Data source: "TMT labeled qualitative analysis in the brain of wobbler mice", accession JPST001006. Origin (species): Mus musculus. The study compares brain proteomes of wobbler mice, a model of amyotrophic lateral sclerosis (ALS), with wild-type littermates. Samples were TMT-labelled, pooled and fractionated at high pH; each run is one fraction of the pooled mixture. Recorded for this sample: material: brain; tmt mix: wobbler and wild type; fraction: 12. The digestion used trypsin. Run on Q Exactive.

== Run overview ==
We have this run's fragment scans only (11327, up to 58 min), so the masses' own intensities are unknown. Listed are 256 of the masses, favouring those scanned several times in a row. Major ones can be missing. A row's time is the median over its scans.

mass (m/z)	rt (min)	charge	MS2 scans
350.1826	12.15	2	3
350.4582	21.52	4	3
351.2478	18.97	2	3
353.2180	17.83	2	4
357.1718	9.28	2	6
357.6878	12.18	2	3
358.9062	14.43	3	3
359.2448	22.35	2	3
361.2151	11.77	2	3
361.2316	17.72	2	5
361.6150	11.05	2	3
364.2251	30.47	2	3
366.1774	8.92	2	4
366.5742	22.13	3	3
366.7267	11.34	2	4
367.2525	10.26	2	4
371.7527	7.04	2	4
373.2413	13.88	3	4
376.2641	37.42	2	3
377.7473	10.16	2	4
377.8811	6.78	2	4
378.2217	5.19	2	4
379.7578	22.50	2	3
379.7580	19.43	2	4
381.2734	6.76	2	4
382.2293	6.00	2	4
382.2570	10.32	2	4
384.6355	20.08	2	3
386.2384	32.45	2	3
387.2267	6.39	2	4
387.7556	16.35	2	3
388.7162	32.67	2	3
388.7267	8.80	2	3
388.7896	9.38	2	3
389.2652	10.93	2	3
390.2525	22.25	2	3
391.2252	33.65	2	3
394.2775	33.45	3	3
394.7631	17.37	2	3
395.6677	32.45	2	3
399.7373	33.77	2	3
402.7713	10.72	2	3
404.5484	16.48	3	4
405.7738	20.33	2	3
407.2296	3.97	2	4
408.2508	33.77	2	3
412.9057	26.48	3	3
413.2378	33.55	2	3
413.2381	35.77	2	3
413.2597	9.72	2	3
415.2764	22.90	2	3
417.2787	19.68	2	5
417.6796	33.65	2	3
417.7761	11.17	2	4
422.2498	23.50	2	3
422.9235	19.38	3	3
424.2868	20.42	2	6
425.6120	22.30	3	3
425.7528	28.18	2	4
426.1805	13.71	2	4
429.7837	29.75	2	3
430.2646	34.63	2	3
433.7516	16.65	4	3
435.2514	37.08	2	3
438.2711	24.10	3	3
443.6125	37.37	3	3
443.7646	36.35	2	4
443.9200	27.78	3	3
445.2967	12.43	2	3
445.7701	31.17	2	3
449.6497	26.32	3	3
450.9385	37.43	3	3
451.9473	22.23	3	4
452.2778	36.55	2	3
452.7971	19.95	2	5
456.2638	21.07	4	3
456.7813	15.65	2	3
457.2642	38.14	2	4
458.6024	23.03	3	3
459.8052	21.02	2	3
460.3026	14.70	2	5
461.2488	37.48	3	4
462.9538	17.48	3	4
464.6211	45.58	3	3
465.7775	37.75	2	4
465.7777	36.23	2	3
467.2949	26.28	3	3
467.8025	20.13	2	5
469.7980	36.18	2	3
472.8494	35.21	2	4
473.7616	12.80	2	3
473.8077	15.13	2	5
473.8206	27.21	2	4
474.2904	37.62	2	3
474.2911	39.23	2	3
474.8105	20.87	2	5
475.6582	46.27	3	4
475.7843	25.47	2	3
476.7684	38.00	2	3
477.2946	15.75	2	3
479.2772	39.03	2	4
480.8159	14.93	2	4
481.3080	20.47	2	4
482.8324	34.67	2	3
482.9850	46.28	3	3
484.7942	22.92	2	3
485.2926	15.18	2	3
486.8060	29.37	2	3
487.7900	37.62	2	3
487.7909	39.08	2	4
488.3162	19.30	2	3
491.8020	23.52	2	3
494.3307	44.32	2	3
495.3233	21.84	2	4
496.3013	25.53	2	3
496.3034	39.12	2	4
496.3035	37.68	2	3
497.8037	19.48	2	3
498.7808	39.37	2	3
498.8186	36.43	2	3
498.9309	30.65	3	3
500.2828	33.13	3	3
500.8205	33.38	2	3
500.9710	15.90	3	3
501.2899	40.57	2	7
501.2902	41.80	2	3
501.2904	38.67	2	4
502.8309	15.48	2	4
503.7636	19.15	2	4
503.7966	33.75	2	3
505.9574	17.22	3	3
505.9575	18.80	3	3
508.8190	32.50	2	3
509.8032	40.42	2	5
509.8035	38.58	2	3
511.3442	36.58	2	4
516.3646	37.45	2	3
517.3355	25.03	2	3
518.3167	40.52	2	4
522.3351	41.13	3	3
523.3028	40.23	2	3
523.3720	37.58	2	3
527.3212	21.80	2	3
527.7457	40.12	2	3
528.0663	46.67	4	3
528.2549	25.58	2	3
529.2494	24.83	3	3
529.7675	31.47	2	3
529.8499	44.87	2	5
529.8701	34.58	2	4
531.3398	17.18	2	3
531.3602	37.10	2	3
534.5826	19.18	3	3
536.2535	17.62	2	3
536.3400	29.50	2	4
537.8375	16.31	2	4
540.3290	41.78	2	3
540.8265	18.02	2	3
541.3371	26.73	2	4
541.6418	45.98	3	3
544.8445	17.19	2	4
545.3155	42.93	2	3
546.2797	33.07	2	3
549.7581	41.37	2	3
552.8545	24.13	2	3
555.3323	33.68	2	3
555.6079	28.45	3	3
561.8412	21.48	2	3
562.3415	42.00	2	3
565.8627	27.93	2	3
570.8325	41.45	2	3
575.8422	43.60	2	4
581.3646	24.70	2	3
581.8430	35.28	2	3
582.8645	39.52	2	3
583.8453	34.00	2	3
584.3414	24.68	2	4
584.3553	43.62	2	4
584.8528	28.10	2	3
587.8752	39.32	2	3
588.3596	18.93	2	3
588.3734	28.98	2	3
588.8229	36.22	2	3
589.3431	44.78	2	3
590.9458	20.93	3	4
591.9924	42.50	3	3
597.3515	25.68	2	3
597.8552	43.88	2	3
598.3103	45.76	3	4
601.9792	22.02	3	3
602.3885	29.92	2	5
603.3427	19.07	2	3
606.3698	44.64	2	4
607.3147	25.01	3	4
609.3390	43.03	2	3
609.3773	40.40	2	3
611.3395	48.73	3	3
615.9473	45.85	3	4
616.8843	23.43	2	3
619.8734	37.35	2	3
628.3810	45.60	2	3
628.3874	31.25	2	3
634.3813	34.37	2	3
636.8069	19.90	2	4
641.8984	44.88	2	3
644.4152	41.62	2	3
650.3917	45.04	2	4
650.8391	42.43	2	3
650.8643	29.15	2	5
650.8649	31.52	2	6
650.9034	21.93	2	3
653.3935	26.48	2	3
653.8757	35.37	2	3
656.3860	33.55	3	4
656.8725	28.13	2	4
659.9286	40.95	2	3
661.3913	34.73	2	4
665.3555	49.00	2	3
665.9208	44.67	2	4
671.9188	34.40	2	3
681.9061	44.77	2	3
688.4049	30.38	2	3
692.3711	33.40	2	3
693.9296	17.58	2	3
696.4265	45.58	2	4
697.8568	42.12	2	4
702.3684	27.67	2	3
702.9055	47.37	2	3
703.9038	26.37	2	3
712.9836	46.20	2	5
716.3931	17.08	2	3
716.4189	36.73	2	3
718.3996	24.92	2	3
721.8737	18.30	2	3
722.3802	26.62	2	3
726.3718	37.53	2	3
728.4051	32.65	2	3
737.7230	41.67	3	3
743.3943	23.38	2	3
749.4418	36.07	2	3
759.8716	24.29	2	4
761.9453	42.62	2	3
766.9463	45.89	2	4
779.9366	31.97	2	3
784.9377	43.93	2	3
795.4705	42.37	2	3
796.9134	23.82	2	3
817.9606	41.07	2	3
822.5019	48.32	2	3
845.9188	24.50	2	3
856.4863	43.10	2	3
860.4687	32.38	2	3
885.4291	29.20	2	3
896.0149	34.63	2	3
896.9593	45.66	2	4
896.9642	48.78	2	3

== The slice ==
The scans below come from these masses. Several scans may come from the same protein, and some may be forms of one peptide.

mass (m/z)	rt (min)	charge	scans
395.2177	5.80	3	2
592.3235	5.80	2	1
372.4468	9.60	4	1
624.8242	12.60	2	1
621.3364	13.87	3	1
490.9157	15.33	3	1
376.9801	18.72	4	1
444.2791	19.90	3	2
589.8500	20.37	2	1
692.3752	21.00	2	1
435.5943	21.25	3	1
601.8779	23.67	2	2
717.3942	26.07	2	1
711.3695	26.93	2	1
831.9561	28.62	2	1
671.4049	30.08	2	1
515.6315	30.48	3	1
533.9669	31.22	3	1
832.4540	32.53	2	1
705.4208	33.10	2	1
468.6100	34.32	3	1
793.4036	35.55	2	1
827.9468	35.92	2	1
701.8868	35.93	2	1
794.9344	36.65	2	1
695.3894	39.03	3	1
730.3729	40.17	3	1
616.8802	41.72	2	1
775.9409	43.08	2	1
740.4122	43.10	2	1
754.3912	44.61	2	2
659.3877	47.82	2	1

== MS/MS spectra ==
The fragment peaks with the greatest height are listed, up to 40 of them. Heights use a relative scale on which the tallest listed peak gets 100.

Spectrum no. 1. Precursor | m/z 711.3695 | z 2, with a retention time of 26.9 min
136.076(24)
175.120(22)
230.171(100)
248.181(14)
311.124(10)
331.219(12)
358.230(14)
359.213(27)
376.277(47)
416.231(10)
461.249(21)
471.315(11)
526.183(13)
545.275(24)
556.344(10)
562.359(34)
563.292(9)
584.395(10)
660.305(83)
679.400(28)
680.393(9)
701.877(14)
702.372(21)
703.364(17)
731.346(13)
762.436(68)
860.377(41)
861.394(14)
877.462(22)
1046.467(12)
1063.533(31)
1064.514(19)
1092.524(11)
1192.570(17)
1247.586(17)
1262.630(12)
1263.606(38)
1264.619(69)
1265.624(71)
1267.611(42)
Hits:
- [TMT6plex]-EGEDAEWK[TMT6plex] 0.99
Fragment ions: [(376.28, "y1+"), (562.36, "y2+"), (762.44, "y4+"), (877.46, "y5+"), (1063.53, "y7+"), (359.21, "b1+"), (416.23, "b2+"), (545.28, "b3+"), (660.31, "b4+"), (731.35, "b5+"), (860.38, "b6+"), (1046.47, "b7+"), (331.22, "a1+"), (702.37, "precursor-H2O++"), (230.17, "whole tag")]

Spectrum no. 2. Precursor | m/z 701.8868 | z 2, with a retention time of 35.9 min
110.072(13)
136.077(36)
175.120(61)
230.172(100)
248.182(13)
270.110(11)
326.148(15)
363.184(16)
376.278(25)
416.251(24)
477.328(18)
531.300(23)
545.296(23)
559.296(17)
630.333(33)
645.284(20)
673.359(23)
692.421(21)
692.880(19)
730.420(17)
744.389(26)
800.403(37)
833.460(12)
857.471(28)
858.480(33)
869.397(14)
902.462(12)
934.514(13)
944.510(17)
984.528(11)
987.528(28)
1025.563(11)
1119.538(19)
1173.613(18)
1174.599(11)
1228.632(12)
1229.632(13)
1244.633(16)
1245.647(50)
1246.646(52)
Hits:
- [TMT6plex]-WEQALSVGQR 0.99
Fragment ions: [(175.12, "y1+"), (730.42, "y7+"), (858.48, "y8+"), (987.53, "y9+"), (416.25, "b1+"), (545.30, "b2+"), (673.36, "b3+"), (744.39, "b4+"), (857.47, "b5+"), (944.51, "b6+"), (1228.63, "b9+"), (1025.56, "b7-H2O+"), (692.88, "precursor-H2O++"), (230.17, "whole tag"), (1229.63, "b9+ isotope")]

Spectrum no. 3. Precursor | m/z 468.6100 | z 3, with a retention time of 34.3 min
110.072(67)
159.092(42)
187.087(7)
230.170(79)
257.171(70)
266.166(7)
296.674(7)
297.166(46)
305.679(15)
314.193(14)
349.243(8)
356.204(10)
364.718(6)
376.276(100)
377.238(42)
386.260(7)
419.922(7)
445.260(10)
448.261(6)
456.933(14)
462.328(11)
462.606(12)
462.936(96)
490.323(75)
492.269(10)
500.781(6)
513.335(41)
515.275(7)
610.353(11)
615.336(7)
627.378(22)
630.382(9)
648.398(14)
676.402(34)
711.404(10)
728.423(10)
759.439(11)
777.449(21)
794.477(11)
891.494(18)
Hits:
- [TMT6plex]-FIWTNHK[TMT6plex] 0.99
Fragment ions: [(376.28, "y1+"), (513.34, "y2+"), (257.17, "y2++"), (627.38, "y3+"), (314.19, "y3++"), (728.42, "y4+"), (364.72, "y4++"), (377.24, "b1+"), (490.32, "b2+"), (676.40, "b3+"), (777.45, "b4+"), (891.49, "b5+"), (610.35, "y3-NH3+"), (305.68, "y3-NH3++"), (711.40, "y4-NH3+"), (356.20, "y4-NH3++"), (759.44, "b4-H2O+"), (349.24, "a1+"), (462.33, "a2+"), (462.61, "precursor-H2O+++"), (462.94, "precursor-NH3+++"), (110.07, "imm(H)"), (159.09, "imm(W)"), (230.17, "whole tag")]

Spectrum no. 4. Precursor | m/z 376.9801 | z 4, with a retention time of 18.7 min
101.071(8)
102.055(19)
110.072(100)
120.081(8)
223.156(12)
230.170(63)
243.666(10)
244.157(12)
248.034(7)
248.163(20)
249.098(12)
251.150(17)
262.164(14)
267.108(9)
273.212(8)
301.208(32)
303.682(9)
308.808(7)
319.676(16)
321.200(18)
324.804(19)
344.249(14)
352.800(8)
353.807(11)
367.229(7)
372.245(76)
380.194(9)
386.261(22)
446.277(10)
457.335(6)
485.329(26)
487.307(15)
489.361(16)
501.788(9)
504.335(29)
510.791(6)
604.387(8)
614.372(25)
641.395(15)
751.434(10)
Hits:
- [TMT6plex]-AAIEHLHQK[TMT6plex] 0.99
Fragment ions: [(504.34, "y2+"), (641.40, "y3+"), (321.20, "y3++"), (446.28, "y5++"), (510.79, "y6++"), (301.21, "b1+"), (372.25, "b2+"), (485.33, "b3+"), (614.37, "b4+"), (751.43, "b5+"), (487.31, "y2-NH3+"), (244.16, "y2-NH3++"), (501.79, "y6-H2O++"), (273.21, "a1+"), (344.25, "a2+"), (457.34, "a3+"), (223.16, "int. HL-CO"), (249.10, "int. EH-H2O"), (251.15, "int. HL"), (267.11, "int. EH"), (380.19, "int. IEH"), (101.07, "imm(Q)"), (102.06, "imm(E)"), (110.07, "imm(H)"), (230.17, "whole tag")]

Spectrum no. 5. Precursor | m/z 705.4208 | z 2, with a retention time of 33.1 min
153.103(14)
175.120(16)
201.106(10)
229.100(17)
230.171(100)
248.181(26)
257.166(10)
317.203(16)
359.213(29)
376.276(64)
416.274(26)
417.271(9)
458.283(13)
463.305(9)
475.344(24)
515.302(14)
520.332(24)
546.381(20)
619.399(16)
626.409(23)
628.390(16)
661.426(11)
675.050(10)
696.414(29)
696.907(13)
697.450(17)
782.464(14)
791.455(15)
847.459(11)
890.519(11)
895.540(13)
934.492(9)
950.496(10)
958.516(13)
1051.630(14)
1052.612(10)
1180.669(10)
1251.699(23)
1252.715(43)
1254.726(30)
Hits:
- [TMT6plex]-EGVLYVGSK[TMT6plex] 0.99
Fragment ions: [(376.28, "y1+"), (463.31, "y2+"), (520.33, "y3+"), (619.40, "y4+"), (782.46, "y5+"), (895.54, "y6+"), (1051.63, "y8+"), (359.21, "b1+"), (515.30, "b3+"), (628.39, "b4+"), (791.46, "b5+"), (890.52, "b6+"), (696.41, "precursor-H2O++"), (696.91, "precursor-NH3++"), (230.17, "whole tag")]

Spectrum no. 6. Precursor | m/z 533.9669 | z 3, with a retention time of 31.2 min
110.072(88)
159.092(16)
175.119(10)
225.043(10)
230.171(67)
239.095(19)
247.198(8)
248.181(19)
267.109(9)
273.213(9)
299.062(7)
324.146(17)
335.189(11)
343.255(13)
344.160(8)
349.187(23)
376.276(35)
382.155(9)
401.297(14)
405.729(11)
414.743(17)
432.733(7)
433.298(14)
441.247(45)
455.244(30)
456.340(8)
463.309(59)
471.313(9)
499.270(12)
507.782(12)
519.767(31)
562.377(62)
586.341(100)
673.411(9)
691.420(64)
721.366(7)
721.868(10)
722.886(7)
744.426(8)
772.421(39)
Hits:
- [TMT6plex]-LQDWHEVSK[TMT6plex] 0.99
Fragment ions: [(376.28, "y1+"), (463.31, "y2+"), (562.38, "y3+"), (691.42, "y4+"), (414.74, "y5++"), (507.78, "y6++"), (343.26, "b1+"), (471.31, "b2+"), (586.34, "b3+"), (772.42, "b4+"), (455.24, "b5++"), (519.77, "b6++"), (673.41, "y4-H2O+"), (499.27, "y6-NH3++"), (744.43, "a4+"), (267.11, "int. HE"), (324.15, "int. WH"), (110.07, "imm(H)"), (159.09, "imm(W)"), (230.17, "whole tag")]

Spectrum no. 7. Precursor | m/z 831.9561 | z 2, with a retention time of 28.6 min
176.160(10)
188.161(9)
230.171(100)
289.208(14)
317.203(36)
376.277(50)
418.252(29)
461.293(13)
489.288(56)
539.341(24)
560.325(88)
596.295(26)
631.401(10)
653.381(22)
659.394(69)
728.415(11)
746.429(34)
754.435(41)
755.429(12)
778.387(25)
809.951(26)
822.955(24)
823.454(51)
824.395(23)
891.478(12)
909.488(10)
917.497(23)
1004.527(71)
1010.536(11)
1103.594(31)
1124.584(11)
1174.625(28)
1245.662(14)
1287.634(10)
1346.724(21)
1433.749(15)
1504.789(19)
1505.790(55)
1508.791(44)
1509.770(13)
Hits:
- [TMT6plex]-STAAVSYTNYK[TMT6plex] 0.99
Fragment ions: [(376.28, "y1+"), (539.34, "y2+"), (653.38, "y3+"), (754.44, "y4+"), (917.50, "y5+"), (1004.53, "y6+"), (1103.59, "y7+"), (1174.63, "y8+"), (1245.66, "y9+"), (1346.72, "y10+"), (317.20, "b1+"), (418.25, "b2+"), (489.29, "b3+"), (560.33, "b4+"), (659.39, "b5+"), (746.43, "b6+"), (909.49, "b7+"), (1010.54, "b8+"), (1124.58, "b9+"), (1287.63, "b10+"), (728.42, "b6-H2O+"), (891.48, "b7-H2O+"), (289.21, "a1+"), (461.29, "a3+"), (631.40, "a5+"), (822.96, "precursor-H2O++"), (823.45, "precursor-NH3++"), (230.17, "whole tag")]

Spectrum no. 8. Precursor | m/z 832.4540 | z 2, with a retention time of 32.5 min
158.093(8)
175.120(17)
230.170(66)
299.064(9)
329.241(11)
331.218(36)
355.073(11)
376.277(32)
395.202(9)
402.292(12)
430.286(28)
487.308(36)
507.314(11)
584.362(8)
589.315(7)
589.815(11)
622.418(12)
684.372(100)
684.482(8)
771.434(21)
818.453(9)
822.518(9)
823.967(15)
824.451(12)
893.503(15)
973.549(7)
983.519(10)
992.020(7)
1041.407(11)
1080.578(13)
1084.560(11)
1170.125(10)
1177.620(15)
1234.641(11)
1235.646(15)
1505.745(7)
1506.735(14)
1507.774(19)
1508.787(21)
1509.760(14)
Hits:
- [TMT6plex]-TVGPPPDTYMK[TMT6plex] 0.99
Fragment ions: [(376.28, "y1+"), (507.31, "y2+"), (771.43, "y4+"), (983.52, "y6+"), (1080.58, "y7+"), (1177.62, "y8+"), (589.32, "y8++"), (1234.64, "y9+"), (331.22, "b1+"), (430.29, "b2+"), (487.31, "b3+"), (584.36, "b4+"), (893.50, "b7+"), (402.29, "a2+"), (823.97, "precursor-NH3++"), (230.17, "whole tag"), (589.82, "y8++ isotope"), (1235.65, "y9+ isotope")]

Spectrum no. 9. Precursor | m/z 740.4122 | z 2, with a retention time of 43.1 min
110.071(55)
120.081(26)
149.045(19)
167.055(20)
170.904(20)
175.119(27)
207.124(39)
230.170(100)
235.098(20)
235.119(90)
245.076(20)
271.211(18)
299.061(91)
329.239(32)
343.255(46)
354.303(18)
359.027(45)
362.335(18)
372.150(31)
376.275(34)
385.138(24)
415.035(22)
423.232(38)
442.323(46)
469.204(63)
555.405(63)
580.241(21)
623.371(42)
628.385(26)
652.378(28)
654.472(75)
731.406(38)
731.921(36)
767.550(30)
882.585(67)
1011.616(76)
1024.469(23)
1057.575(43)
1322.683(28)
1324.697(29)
Hits:
- [TMT6plex]-VLLVIDEPHTD 0.99
Fragment ions: [(372.15, "y3+"), (469.20, "y4+"), (329.24, "b1+"), (442.32, "b2+"), (555.41, "b3+"), (654.47, "b4+"), (767.55, "b5+"), (882.59, "b6+"), (1011.62, "b7+"), (623.37, "b9++"), (580.24, "y5-H2O+"), (731.41, "precursor-H2O++"), (207.12, "int. PH-CO"), (235.12, "int. PH"), (245.08, "int. DE"), (110.07, "imm(H)"), (230.17, "whole tag")]

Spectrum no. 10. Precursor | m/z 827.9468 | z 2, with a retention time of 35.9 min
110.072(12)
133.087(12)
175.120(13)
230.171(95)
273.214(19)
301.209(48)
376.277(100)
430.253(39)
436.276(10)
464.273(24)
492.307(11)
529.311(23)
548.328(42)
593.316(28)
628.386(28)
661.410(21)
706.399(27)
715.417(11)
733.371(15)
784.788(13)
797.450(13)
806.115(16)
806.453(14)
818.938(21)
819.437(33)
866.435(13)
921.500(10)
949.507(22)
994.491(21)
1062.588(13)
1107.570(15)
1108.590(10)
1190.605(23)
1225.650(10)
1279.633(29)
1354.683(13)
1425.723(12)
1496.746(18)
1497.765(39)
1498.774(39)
Hits:
- [TMT6plex]-AEYLC[Carbamidomethyl]QIGDK[TMT6plex] 0.99
Fragment ions: [(376.28, "y1+"), (548.33, "y3+"), (661.41, "y4+"), (949.51, "y6+"), (1062.59, "y7+"), (1225.65, "y8+"), (1354.68, "y9+"), (301.21, "b1+"), (430.25, "b2+"), (593.32, "b3+"), (706.40, "b4+"), (866.44, "b5+"), (994.49, "b6+"), (1107.57, "b7+"), (1279.63, "b9+"), (273.21, "a1+"), (818.94, "precursor-H2O++"), (819.44, "precursor-NH3++"), (230.17, "whole tag")]

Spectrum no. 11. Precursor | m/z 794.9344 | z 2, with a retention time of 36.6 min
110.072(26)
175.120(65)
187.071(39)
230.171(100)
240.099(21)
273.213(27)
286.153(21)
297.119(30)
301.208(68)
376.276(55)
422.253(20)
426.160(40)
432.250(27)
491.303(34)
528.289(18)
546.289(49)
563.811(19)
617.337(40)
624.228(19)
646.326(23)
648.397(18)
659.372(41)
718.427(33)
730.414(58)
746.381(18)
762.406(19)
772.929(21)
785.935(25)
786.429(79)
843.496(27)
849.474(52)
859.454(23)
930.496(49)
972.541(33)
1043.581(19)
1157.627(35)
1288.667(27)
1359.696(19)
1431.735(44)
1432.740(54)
Hits:
- [TMT6plex]-AMNLALETAAAQR 0.99
Fragment ions: [(175.12, "y1+"), (617.34, "y6+"), (746.38, "y7+"), (859.45, "y8+"), (930.50, "y9+"), (1043.58, "y10+"), (1157.63, "y11+"), (1288.67, "y12+"), (301.21, "b1+"), (432.25, "b2+"), (546.29, "b3+"), (659.37, "b4+"), (730.41, "b5+"), (843.50, "b6+"), (972.54, "b7+"), (286.15, "y2-NH3+"), (528.29, "b3-H2O+"), (273.21, "a1+"), (785.94, "precursor-H2O++"), (786.43, "precursor-NH3++"), (230.17, "whole tag")]

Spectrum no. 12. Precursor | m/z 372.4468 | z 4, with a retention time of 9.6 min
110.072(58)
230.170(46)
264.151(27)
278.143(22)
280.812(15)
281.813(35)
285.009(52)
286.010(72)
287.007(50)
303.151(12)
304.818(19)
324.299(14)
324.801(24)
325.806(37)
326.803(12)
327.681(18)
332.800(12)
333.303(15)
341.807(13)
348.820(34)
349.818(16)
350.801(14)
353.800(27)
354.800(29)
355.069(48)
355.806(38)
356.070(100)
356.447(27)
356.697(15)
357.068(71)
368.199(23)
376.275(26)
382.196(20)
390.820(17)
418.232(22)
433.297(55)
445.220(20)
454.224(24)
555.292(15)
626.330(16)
Hits:
- [TMT6plex]-MGHAHSGM[Oxidation]GK[TMT6plex] 0.99
Fragment ions: [(376.28, "y1+"), (433.30, "y2+"), (418.23, "b2+"), (555.29, "b3+"), (626.33, "b4+"), (382.20, "b5++"), (454.22, "b7++"), (303.15, "b7+++"), (445.22, "b7-H2O++"), (356.45, "precursor-CH4SO++++"), (110.07, "imm(H)"), (230.17, "whole tag"), (356.70, "precursor-CH4SO++++ isotope")]

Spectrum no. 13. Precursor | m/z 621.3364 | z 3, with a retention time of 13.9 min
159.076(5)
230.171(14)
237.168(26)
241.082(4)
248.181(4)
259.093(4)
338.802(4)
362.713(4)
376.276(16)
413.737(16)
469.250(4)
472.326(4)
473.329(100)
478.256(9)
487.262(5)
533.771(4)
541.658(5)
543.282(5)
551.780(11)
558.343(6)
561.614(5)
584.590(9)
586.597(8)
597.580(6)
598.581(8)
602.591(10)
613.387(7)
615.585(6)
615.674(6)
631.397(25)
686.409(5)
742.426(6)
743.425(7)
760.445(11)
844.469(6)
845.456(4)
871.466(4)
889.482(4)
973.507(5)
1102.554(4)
Hits:
- K[TMT6plex]AEGAGTEEEGTPK[TMT6plex] 0.60
- [TMT6plex]-KAEGAGTEEEGTPK[TMT6plex] 0.35
Fragment ions under the best match: [(376.28, "y1+"), (473.33, "y2+"), (237.17, "y2++"), (631.40, "y4+"), (760.45, "y5+"), (889.48, "y6+"), (558.34, "b3+"), (686.41, "b5+"), (743.43, "b6+"), (844.47, "b7+"), (973.51, "b8+"), (487.26, "b8++"), (1102.55, "b9+"), (551.78, "b9++"), (613.39, "y4-H2O+"), (742.43, "y5-H2O+"), (871.47, "y6-H2O+"), (413.74, "b7-H2O++"), (478.26, "b8-H2O++"), (159.08, "int. GT"), (241.08, "int. EE-H2O"), (259.09, "int. EE"), (230.17, "whole tag")]

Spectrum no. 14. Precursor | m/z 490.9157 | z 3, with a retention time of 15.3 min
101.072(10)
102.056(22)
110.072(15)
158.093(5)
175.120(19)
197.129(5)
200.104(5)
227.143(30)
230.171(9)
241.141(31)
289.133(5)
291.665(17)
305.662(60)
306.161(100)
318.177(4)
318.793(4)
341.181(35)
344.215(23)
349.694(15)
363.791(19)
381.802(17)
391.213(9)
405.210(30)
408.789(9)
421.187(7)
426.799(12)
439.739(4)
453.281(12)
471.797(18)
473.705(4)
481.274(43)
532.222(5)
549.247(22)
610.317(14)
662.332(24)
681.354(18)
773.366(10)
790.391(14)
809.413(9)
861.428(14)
Hits:
- [TMT6plex]-NHEAQIQDMR 0.99
Fragment ions: [(175.12, "y1+"), (306.16, "y2+"), (421.19, "y3+"), (549.25, "y4+"), (662.33, "y5+"), (790.39, "y6+"), (861.43, "y7+"), (344.22, "b1+"), (481.27, "b2+"), (241.14, "b2++"), (610.32, "b3+"), (305.66, "b3++"), (681.35, "b4+"), (341.18, "b4++"), (809.41, "b5+"), (405.21, "b5++"), (158.09, "y1-NH3+"), (289.13, "y2-NH3+"), (532.22, "y4-NH3+"), (773.37, "y6-NH3+"), (453.28, "a2+"), (200.10, "int. AQ"), (101.07, "imm(Q)"), (102.06, "imm(E)"), (110.07, "imm(H)"), (230.17, "whole tag")]

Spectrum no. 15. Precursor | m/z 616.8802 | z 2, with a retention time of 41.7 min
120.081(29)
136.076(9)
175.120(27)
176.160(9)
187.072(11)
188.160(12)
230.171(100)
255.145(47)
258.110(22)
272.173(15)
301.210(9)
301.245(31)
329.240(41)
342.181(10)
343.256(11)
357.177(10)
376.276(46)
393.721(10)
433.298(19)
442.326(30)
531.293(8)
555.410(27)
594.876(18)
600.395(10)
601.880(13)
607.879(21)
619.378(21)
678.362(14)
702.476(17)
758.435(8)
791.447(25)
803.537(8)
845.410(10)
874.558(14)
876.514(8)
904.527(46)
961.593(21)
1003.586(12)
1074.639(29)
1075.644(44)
Hits:
- [TMT6plex]-VLLFTASPR 0.99
Fragment ions: [(175.12, "y1+"), (272.17, "y2+"), (531.29, "y5+"), (678.36, "y6+"), (791.45, "y7+"), (904.53, "y8+"), (329.24, "b1+"), (442.33, "b2+"), (555.41, "b3+"), (702.48, "b4+"), (803.54, "b5+"), (874.56, "b6+"), (961.59, "b7+"), (255.15, "y2-NH3+"), (342.18, "y3-NH3+"), (301.25, "a1+"), (607.88, "precursor-H2O++"), (357.18, "int. TASP"), (120.08, "imm(F)"), (230.17, "whole tag")]

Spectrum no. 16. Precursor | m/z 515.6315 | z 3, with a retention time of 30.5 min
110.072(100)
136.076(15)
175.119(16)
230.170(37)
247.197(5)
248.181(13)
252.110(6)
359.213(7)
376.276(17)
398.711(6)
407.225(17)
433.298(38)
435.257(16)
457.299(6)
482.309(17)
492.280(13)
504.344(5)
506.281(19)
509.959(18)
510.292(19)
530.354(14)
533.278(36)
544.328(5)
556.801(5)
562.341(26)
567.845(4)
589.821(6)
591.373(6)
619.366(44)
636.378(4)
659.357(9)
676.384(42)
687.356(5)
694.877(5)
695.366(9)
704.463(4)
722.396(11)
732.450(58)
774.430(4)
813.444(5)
Hits:
- [TMT6plex]-EFLLHNEGK[TMT6plex] 0.99
Fragment ions: [(376.28, "y1+"), (433.30, "y2+"), (562.34, "y3+"), (676.38, "y4+"), (813.44, "y5+"), (407.23, "y5++"), (359.21, "b1+"), (506.28, "b2+"), (619.37, "b3+"), (732.45, "b4+"), (435.26, "b5++"), (492.28, "b6++"), (556.80, "b7++"), (544.33, "y3-H2O+"), (659.36, "y4-NH3+"), (398.71, "y5-NH3++"), (591.37, "a3+"), (509.96, "precursor-NH3+++"), (252.11, "int. HN"), (110.07, "imm(H)"), (230.17, "whole tag"), (510.29, "precursor-NH3+++ isotope")]

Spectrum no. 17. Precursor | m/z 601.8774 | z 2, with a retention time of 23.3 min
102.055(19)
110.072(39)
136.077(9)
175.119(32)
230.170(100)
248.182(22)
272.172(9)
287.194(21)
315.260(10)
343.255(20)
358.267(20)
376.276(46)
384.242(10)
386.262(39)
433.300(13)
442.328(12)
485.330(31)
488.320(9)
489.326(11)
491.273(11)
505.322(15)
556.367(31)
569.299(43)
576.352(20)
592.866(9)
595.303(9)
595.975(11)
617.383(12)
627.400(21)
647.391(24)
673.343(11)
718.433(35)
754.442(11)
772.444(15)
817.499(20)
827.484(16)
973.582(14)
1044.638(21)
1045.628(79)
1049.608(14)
Hits:
- [TMT6plex]-GVVAAAEK[TMT6plex] 0.99
Fragment ions: [(376.28, "y1+"), (505.32, "y2+"), (576.35, "y3+"), (647.39, "y4+"), (718.43, "y5+"), (817.50, "y6+"), (287.19, "b1+"), (386.26, "b2+"), (485.33, "b3+"), (556.37, "b4+"), (627.40, "b5+"), (827.48, "b7+"), (358.27, "a2+"), (592.87, "precursor-H2O++"), (102.06, "imm(E)"), (230.17, "whole tag")]

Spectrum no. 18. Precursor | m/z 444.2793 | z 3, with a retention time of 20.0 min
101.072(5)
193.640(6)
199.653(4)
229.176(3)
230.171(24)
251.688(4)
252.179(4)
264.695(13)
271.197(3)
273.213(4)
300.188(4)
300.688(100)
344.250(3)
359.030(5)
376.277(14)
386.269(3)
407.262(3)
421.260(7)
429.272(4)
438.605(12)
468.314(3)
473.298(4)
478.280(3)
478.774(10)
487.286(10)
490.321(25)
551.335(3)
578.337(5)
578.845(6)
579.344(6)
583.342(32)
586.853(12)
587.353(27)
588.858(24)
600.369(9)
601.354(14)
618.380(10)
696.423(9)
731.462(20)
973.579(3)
Hits:
- [TMT6plex]-RVDIQNK[TMT6plex] 0.99
Fragment ions: [(376.28, "y1+"), (490.32, "y2+"), (618.38, "y3+"), (731.46, "y4+"), (386.27, "b1+"), (193.64, "b1++"), (600.37, "b3+"), (300.69, "b3++"), (421.26, "b5++"), (478.28, "b6++"), (473.30, "y2-NH3+"), (601.35, "y3-NH3+"), (468.31, "b2-NH3+"), (583.34, "b3-NH3+"), (696.42, "b4-NH3+"), (438.61, "precursor-NH3+++"), (101.07, "imm(Q)"), (230.17, "whole tag")]

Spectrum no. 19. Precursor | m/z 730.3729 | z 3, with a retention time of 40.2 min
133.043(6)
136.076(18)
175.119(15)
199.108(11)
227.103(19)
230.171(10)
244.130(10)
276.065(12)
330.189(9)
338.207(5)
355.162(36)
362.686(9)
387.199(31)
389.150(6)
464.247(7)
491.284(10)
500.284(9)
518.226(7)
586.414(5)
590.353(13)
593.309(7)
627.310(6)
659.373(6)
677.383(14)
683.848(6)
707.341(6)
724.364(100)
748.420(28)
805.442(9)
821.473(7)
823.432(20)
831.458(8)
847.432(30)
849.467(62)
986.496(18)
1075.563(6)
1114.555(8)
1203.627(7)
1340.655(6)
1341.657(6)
Hits:
- [TMT6plex]-FNVSATPEQYVPYSTTR 0.99
Fragment ions: [(175.12, "y1+"), (464.25, "y4+"), (627.31, "y5+"), (724.36, "y6+"), (362.69, "y6++"), (823.43, "y7+"), (986.50, "y8+"), (1114.56, "y9+"), (1340.66, "y11+"), (491.28, "b2+"), (590.35, "b3+"), (677.38, "b4+"), (748.42, "b5+"), (849.47, "b6+"), (1075.56, "b8+"), (1203.63, "b9+"), (707.34, "y6-NH3+"), (659.37, "b4-H2O+"), (831.46, "b6-H2O+"), (821.47, "a6+"), (199.11, "int. TP"), (227.10, "int. PE"), (355.16, "int. PEQ"), (518.23, "int. PEQY"), (136.08, "imm(Y)"), (230.17, "whole tag"), (1341.66, "y11+ isotope")]

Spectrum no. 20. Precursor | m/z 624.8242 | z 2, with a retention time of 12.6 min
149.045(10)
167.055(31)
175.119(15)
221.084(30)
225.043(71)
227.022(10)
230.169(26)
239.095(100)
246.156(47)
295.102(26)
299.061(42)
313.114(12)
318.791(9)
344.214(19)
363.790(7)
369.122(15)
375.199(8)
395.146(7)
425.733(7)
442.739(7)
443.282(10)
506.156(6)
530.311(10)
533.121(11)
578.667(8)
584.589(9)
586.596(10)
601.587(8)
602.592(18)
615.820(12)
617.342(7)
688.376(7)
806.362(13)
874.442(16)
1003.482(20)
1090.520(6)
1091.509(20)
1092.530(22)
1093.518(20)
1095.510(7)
Hits:
- [TMT6plex]-NVSSAGEEAR 0.99
Fragment ions: [(175.12, "y1+"), (246.16, "y2+"), (375.20, "y3+"), (806.36, "y8+"), (344.21, "b1+"), (443.28, "b2+"), (530.31, "b3+"), (617.34, "b4+"), (688.38, "b5+"), (874.44, "b7+"), (1003.48, "b8+"), (615.82, "precursor-H2O++"), (230.17, "whole tag")]

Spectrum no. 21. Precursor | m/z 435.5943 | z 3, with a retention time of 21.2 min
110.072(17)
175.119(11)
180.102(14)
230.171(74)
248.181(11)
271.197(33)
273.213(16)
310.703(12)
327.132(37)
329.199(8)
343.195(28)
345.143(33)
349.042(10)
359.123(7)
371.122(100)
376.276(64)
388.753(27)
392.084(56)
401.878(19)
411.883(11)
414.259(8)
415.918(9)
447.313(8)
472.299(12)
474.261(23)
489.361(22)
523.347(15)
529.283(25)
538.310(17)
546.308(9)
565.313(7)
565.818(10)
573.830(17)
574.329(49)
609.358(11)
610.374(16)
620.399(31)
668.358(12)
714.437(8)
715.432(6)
Hits:
- [TMT6plex]-PSDRPFK[TMT6plex] 0.98
Fragment ions: [(376.28, "y1+"), (523.35, "y2+"), (620.40, "y3+"), (310.70, "y3++"), (388.75, "y4++"), (414.26, "b2+"), (529.28, "b3+"), (343.20, "b4++"), (668.36, "b4-NH3+"), (230.17, "whole tag")]

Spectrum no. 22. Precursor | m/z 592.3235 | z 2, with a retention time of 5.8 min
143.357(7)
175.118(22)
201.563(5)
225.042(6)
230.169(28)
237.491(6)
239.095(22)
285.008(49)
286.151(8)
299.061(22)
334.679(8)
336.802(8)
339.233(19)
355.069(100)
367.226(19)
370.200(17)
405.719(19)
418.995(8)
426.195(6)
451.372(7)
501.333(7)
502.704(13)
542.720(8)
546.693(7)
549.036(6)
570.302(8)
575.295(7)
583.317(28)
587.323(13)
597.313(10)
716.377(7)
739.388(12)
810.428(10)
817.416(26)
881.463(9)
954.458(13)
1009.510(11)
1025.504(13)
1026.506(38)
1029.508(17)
Hits:
- [TMT6plex]-HTEAAAAQR 0.99
Fragment ions: [(175.12, "y1+"), (587.32, "y6+"), (817.42, "y8+"), (367.23, "b1+"), (597.31, "b3+"), (334.68, "b4++"), (739.39, "b5+"), (370.20, "b5++"), (810.43, "b6+"), (405.72, "b6++"), (881.46, "b7+"), (1009.51, "b8+"), (286.15, "y2-NH3+"), (570.30, "y6-NH3+"), (339.23, "a1+"), (583.32, "precursor-H2O++"), (230.17, "whole tag")]

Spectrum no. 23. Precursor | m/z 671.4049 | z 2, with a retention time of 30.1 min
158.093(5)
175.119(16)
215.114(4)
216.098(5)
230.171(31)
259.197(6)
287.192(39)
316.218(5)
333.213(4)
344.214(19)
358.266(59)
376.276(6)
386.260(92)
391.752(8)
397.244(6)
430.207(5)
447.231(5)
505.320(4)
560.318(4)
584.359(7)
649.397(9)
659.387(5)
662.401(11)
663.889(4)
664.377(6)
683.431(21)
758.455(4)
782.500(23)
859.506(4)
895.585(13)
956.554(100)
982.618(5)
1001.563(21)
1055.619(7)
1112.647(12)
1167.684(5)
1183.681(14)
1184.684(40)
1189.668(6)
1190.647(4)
Hits:
- [TMT6plex]-GVPTVVISQGR 0.99
Fragment ions: [(175.12, "y1+"), (447.23, "y4+"), (560.32, "y5+"), (659.39, "y6+"), (758.46, "y7+"), (859.51, "y8+"), (956.55, "y9+"), (1055.62, "y10+"), (287.19, "b1+"), (386.26, "b2+"), (584.36, "b4+"), (683.43, "b5+"), (782.50, "b6+"), (895.59, "b7+"), (982.62, "b8+"), (1167.68, "b10+"), (158.09, "y1-NH3+"), (215.11, "y2-NH3+"), (430.21, "y4-NH3+"), (259.20, "a1+"), (358.27, "a2+"), (662.40, "precursor-H2O++"), (216.10, "int. SQ"), (397.24, "int. VPTV"), (230.17, "whole tag")]

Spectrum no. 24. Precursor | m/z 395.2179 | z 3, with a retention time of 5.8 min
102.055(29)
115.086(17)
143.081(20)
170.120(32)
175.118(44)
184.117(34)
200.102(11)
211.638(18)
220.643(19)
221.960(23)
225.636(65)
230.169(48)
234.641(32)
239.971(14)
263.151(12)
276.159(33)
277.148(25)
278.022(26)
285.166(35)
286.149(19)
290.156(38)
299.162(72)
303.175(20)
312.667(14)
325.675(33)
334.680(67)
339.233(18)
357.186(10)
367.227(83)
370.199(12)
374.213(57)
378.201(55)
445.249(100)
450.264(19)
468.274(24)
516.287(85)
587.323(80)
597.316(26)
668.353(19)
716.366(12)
The same neutral mass as scan 22, in a different charge state and at about the same time. Recurring here: scan 22's b1+, b3+, b4++, b5++, y1+ and y6+.
Hits:
- [TMT6plex]-HTEAAAAQR 0.99
Fragment ions: [(175.12, "y1+"), (303.18, "y2+"), (374.21, "y3+"), (445.25, "y4+"), (516.29, "y5+"), (587.32, "y6+"), (716.37, "y7+"), (367.23, "b1+"), (184.12, "b1++"), (468.27, "b2+"), (234.64, "b2++"), (597.32, "b3+"), (299.16, "b3++"), (668.35, "b4+"), (334.68, "b4++"), (370.20, "b5++"), (285.17, "y2-H2O+"), (286.15, "y2-NH3+"), (357.19, "y3-NH3+"), (450.26, "b2-H2O+"), (225.64, "b2-H2O++"), (290.16, "b3-H2O++"), (325.68, "b4-H2O++"), (339.23, "a1+"), (115.09, "int. AA-CO"), (143.08, "int. AA"), (200.10, "int. AQ"), (102.06, "imm(E)"), (230.17, "whole tag")]

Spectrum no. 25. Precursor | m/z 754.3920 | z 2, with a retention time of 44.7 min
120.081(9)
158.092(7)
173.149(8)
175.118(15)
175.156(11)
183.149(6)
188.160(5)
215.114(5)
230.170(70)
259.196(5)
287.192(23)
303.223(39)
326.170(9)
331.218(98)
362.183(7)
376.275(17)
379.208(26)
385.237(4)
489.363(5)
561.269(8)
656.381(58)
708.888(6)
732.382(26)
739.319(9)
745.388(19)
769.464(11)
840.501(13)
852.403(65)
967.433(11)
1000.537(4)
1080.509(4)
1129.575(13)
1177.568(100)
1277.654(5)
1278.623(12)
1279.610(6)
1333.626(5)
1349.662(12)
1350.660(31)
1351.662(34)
Hits:
- [TMT6plex]-TPLDLAC[Carbamidomethyl]EFGR 0.99
Fragment ions: [(175.12, "y1+"), (379.21, "y3+"), (739.32, "y6+"), (852.40, "y7+"), (967.43, "y8+"), (1080.51, "y9+"), (1177.57, "y10+"), (331.22, "b1+"), (656.38, "b4+"), (769.46, "b5+"), (840.50, "b6+"), (1000.54, "b7+"), (1129.58, "b8+"), (158.09, "y1-NH3+"), (215.11, "y2-NH3+"), (362.18, "y3-NH3+"), (303.22, "a1+"), (745.39, "precursor-H2O++"), (326.17, "int. PLD"), (120.08, "imm(F)"), (230.17, "whole tag")]

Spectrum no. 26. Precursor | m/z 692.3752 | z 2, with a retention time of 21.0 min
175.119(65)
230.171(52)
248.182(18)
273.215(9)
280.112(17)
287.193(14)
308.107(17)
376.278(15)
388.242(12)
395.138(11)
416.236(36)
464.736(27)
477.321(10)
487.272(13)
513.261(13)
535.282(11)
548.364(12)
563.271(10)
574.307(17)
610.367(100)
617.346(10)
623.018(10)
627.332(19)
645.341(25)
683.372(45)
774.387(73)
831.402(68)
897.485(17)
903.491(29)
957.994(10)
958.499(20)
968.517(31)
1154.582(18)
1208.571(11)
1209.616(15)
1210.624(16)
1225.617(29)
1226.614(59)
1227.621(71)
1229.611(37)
Hits:
- [TMT6plex]-GEASAEGPPLAR 0.99
Fragment ions: [(175.12, "y1+"), (610.37, "y6+"), (897.49, "y9+"), (968.52, "y10+"), (287.19, "b1+"), (416.24, "b2+"), (487.27, "b3+"), (574.31, "b4+"), (645.34, "b5+"), (774.39, "b6+"), (831.40, "b7+"), (1209.62, "b11+"), (627.33, "b5-H2O+"), (388.24, "a2+"), (617.35, "a5+"), (683.37, "precursor-H2O++"), (230.17, "whole tag"), (1210.62, "b11+ isotope")]

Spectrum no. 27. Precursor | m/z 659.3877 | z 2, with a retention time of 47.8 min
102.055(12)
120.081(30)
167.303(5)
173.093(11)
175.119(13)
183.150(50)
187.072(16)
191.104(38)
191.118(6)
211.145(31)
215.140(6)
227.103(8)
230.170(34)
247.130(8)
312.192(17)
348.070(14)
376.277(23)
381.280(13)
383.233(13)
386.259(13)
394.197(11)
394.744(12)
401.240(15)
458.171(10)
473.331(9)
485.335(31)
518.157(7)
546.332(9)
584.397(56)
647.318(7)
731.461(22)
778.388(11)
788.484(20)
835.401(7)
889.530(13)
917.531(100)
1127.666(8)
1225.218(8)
Hits:
- [TMT6plex]-GVVVFGEPITA 0.99
Fragment ions: [(191.10, "y2+"), (401.24, "y4+"), (386.26, "b2+"), (485.34, "b3+"), (584.40, "b4+"), (731.46, "b5+"), (788.48, "b6+"), (917.53, "b7+"), (1127.67, "b9+"), (173.09, "y2-H2O+"), (383.23, "y4-H2O+"), (889.53, "a7+"), (183.15, "int. PI-CO"), (187.07, "int. GE"), (211.15, "int. PI"), (215.14, "int. IT"), (227.10, "int. EP"), (312.19, "int. PIT"), (102.06, "imm(E)"), (120.08, "imm(F)"), (230.17, "whole tag")]

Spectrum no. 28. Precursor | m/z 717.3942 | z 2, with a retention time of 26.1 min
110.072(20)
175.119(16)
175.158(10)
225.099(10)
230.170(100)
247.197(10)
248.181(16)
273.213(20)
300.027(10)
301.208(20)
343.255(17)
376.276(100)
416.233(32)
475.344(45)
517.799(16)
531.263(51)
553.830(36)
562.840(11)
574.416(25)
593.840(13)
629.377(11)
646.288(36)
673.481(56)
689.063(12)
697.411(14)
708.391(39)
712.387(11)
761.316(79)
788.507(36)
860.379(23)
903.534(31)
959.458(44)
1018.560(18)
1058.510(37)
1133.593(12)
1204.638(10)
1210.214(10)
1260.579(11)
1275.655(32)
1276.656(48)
Hits:
- [TMT6plex]-ADDDDVVVK[TMT6plex] 0.99
Fragment ions: [(376.28, "y1+"), (475.34, "y2+"), (574.42, "y3+"), (673.48, "y4+"), (788.51, "y5+"), (903.53, "y6+"), (1018.56, "y7+"), (1133.59, "y8+"), (301.21, "b1+"), (416.23, "b2+"), (531.26, "b3+"), (646.29, "b4+"), (761.32, "b5+"), (860.38, "b6+"), (959.46, "b7+"), (1058.51, "b8+"), (273.21, "a1+"), (708.39, "precursor-H2O++"), (230.17, "whole tag")]

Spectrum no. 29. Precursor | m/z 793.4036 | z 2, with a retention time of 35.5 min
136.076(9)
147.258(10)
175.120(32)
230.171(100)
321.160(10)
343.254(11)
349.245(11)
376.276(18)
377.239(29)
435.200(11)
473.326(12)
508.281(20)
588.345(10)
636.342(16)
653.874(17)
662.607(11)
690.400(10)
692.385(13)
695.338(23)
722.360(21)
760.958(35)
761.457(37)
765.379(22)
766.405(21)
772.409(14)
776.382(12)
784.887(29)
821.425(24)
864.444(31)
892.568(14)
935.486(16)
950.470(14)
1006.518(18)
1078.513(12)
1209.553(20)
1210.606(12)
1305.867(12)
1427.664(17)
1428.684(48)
Hits:
- [TMT6plex]-FMQEVAAQNYR 0.99
Fragment ions: [(175.12, "y1+"), (722.36, "y6+"), (821.43, "y7+"), (950.47, "y8+"), (1078.51, "y9+"), (1209.55, "y10+"), (377.24, "b1+"), (508.28, "b2+"), (636.34, "b3+"), (765.38, "b4+"), (864.44, "b5+"), (935.49, "b6+"), (1006.52, "b7+"), (321.16, "y2-NH3+"), (435.20, "y3-NH3+"), (349.25, "a1+"), (784.89, "precursor-NH3++"), (136.08, "imm(Y)"), (230.17, "whole tag")]

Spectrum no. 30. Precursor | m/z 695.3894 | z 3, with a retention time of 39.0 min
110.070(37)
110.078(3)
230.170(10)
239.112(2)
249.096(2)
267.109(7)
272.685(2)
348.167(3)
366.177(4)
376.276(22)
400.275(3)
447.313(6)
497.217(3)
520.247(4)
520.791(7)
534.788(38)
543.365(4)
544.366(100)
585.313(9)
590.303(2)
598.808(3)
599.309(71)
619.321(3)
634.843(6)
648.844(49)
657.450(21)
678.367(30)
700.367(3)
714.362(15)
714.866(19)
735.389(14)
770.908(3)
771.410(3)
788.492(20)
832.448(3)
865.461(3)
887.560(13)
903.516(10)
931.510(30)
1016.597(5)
Hits:
- [TMT6plex]-GLYDGPVHEVMLPAK[TMT6plex] 0.99
Fragment ions: [(376.28, "y1+"), (447.31, "y2+"), (544.37, "y3+"), (272.69, "y3++"), (657.45, "y4+"), (788.49, "y5+"), (887.56, "y6+"), (1016.60, "y7+"), (400.28, "b2+"), (678.37, "b4+"), (735.39, "b5+"), (832.45, "b6+"), (931.51, "b7+"), (534.79, "b8++"), (599.31, "b9++"), (648.84, "b10++"), (714.36, "b11++"), (770.91, "b12++"), (590.30, "b9-H2O++"), (903.52, "a7+"), (239.11, "int. HE-CO"), (267.11, "int. HE"), (348.17, "int. VHE-H2O"), (366.18, "int. VHE"), (497.22, "int. HEVM"), (110.07, "imm(H)"), (230.17, "whole tag"), (714.87, "b11++ isotope"), (771.41, "b12++ isotope")]

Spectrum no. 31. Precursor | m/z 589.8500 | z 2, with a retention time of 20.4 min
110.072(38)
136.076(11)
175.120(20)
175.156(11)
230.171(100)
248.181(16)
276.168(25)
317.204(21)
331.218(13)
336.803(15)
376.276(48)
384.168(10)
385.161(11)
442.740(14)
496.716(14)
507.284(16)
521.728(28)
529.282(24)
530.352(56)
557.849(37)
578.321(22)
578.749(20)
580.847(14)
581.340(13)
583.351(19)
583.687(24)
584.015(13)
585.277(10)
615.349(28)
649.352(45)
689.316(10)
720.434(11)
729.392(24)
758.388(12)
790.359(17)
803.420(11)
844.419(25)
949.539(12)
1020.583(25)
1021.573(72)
Hits:
- [TMT6plex]-GGYAAPGK[TMT6plex] 0.95
Fragment ions: [(376.28, "y1+"), (530.35, "y3+"), (507.28, "b3+"), (578.32, "b4+"), (649.35, "b5+"), (803.42, "b7+"), (580.85, "precursor-H2O++"), (581.34, "precursor-NH3++"), (136.08, "imm(Y)"), (230.17, "whole tag")]

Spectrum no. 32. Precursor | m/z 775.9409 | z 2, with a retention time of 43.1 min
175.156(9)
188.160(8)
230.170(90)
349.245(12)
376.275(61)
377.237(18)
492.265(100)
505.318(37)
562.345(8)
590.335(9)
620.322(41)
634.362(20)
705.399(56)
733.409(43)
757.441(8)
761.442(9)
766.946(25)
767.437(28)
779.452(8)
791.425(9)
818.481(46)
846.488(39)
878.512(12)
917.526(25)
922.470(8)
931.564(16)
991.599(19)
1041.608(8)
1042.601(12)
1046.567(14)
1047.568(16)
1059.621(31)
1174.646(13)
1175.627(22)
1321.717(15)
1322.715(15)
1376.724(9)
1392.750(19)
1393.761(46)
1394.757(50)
Hits:
- [TMT6plex]-FDQLLAEEK[TMT6plex] 0.99
Fragment ions: [(376.28, "y1+"), (505.32, "y2+"), (634.36, "y3+"), (705.40, "y4+"), (818.48, "y5+"), (931.56, "y6+"), (1059.62, "y7+"), (1174.65, "y8+"), (377.24, "b1+"), (492.27, "b2+"), (620.32, "b3+"), (733.41, "b4+"), (846.49, "b5+"), (917.53, "b6+"), (1046.57, "b7+"), (1041.61, "y7-H2O+"), (1042.60, "y7-NH3+"), (349.25, "a1+"), (766.95, "precursor-H2O++"), (767.44, "precursor-NH3++"), (230.17, "whole tag"), (1047.57, "b7+ isotope")]

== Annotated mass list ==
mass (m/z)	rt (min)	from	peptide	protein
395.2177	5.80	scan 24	[TMT6plex]-HTEAAAAQR	Hnrnpd
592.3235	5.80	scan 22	[TMT6plex]-HTEAAAAQR	Hnrnpd
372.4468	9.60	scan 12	[TMT6plex]-MGHAHSGM[Oxidation]GK[TMT6plex]	Syn1
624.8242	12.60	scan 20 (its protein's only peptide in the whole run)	[TMT6plex]-NVSSAGEEAR	Ctnnd2 (rests on one peptide)
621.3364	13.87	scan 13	K[TMT6plex]AEGAGTEEEGTPK[TMT6plex] (site uncertain)	Basp1
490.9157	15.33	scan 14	[TMT6plex]-NHEAQIQDMR	Myh10
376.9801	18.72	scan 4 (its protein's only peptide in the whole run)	[TMT6plex]-AAIEHLHQK[TMT6plex]	Tmcc2 (rests on one peptide)
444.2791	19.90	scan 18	[TMT6plex]-RVDIQNK[TMT6plex]	Pura
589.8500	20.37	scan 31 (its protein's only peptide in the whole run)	[TMT6plex]-GGYAAPGK[TMT6plex]	Slc4a3 (rests on one peptide)
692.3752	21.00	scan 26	[TMT6plex]-GEASAEGPPLAR	Caskin1
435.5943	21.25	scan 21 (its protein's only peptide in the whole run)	[TMT6plex]-PSDRPFK[TMT6plex]	Map1lc3a (rests on one peptide)
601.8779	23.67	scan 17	[TMT6plex]-GVVAAAEK[TMT6plex]	Sncb (or a close relative)
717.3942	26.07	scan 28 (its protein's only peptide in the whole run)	[TMT6plex]-ADDDDVVVK[TMT6plex]	Tln2 (rests on one peptide)
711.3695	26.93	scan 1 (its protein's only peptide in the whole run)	[TMT6plex]-EGEDAEWK[TMT6plex]	Slc4a8 (rests on one peptide)
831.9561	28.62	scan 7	[TMT6plex]-STAAVSYTNYK[TMT6plex]	Dlgap2
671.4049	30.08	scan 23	[TMT6plex]-GVPTVVISQGR	Dpysl4
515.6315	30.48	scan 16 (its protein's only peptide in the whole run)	[TMT6plex]-EFLLHNEGK[TMT6plex]	Fmnl2 (or a close relative) (rests on one peptide)
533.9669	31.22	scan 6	[TMT6plex]-LQDWHEVSK[TMT6plex]	Tbcel
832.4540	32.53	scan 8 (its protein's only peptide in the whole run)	[TMT6plex]-TVGPPPDTYMK[TMT6plex]	Cpsf7 (rests on one peptide)
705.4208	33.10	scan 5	[TMT6plex]-EGVLYVGSK[TMT6plex]	Sncb (or a close relative)
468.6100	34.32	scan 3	[TMT6plex]-FIWTNHK[TMT6plex]	Ndufa12
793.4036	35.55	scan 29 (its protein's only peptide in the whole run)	[TMT6plex]-FMQEVAAQNYR	Wdr81 (rests on one peptide)
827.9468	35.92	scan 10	[TMT6plex]-AEYLC[Carbamidomethyl]QIGDK[TMT6plex]	Psmd6
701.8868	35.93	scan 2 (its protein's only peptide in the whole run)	[TMT6plex]-WEQALSVGQR	Miga2 (rests on one peptide)
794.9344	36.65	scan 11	[TMT6plex]-AMNLALETAAAQR	Dlgap2
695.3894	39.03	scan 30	[TMT6plex]-GLYDGPVHEVMLPAK[TMT6plex]	Dpysl4
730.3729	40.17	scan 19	[TMT6plex]-FNVSATPEQYVPYSTTR	Ndufa12
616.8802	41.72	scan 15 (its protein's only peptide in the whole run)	[TMT6plex]-VLLFTASPR	Abtb3 (rests on one peptide)
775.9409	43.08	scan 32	[TMT6plex]-FDQLLAEEK[TMT6plex]	Myh10 (or a close relative)
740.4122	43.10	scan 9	[TMT6plex]-VLLVIDEPHTD	Syn1
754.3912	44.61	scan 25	[TMT6plex]-TPLDLAC[Carbamidomethyl]EFGR	Caskin1 (or a close relative)
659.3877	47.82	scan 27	[TMT6plex]-GVVVFGEPITA	Dpysl4

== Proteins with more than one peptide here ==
- Scans 3 and 19: 2 peptides of NADH dehydrogenase [ubiquinone] 1 alpha subcomplex subunit 12 (Ndufa12, Q7TMF3). These scans cover residues 108-131 of its 145 residues.
- Scans 5 and 17: 2 peptides of Beta-synuclein (Sncb, Q91ZZ3). These scans cover residues 14-21 and 35-43 of its 133 residues. Each could also come from a close relative.
- Scans 7 and 11: 2 peptides of Disks large-associated protein 2 (Dlgap2, Q8BJ42). These scans cover residues 604-614 and 676-688 of its 1059 residues.
- Scans 9 and 12: 2 peptides of Synapsin-1 (Syn1, O88935). These scans cover residues 115-125 and 270-279 of its 706 residues.
- Scans 14 and 32: 2 peptides of Myosin-10 (Myh10, Q61879). These scans cover residues 1189-1198 and 1453-1461 of its 1976 residues. 1 of the peptides could also come from a close relative.
- Scans 23, 27 and 30: 3 peptides of Dihydropyrimidinase-related protein 4 (Dpysl4, O35098). These scans cover residues 271-281, 441-451 and 497-511 of its 572 residues.
- Scans 25 and 26: 2 peptides of Caskin-1 (Caskin1, Q6P9K8). These scans cover residues 150-160 and 1108-1119 of its 1431 residues. 1 of the peptides could also come from a close relative.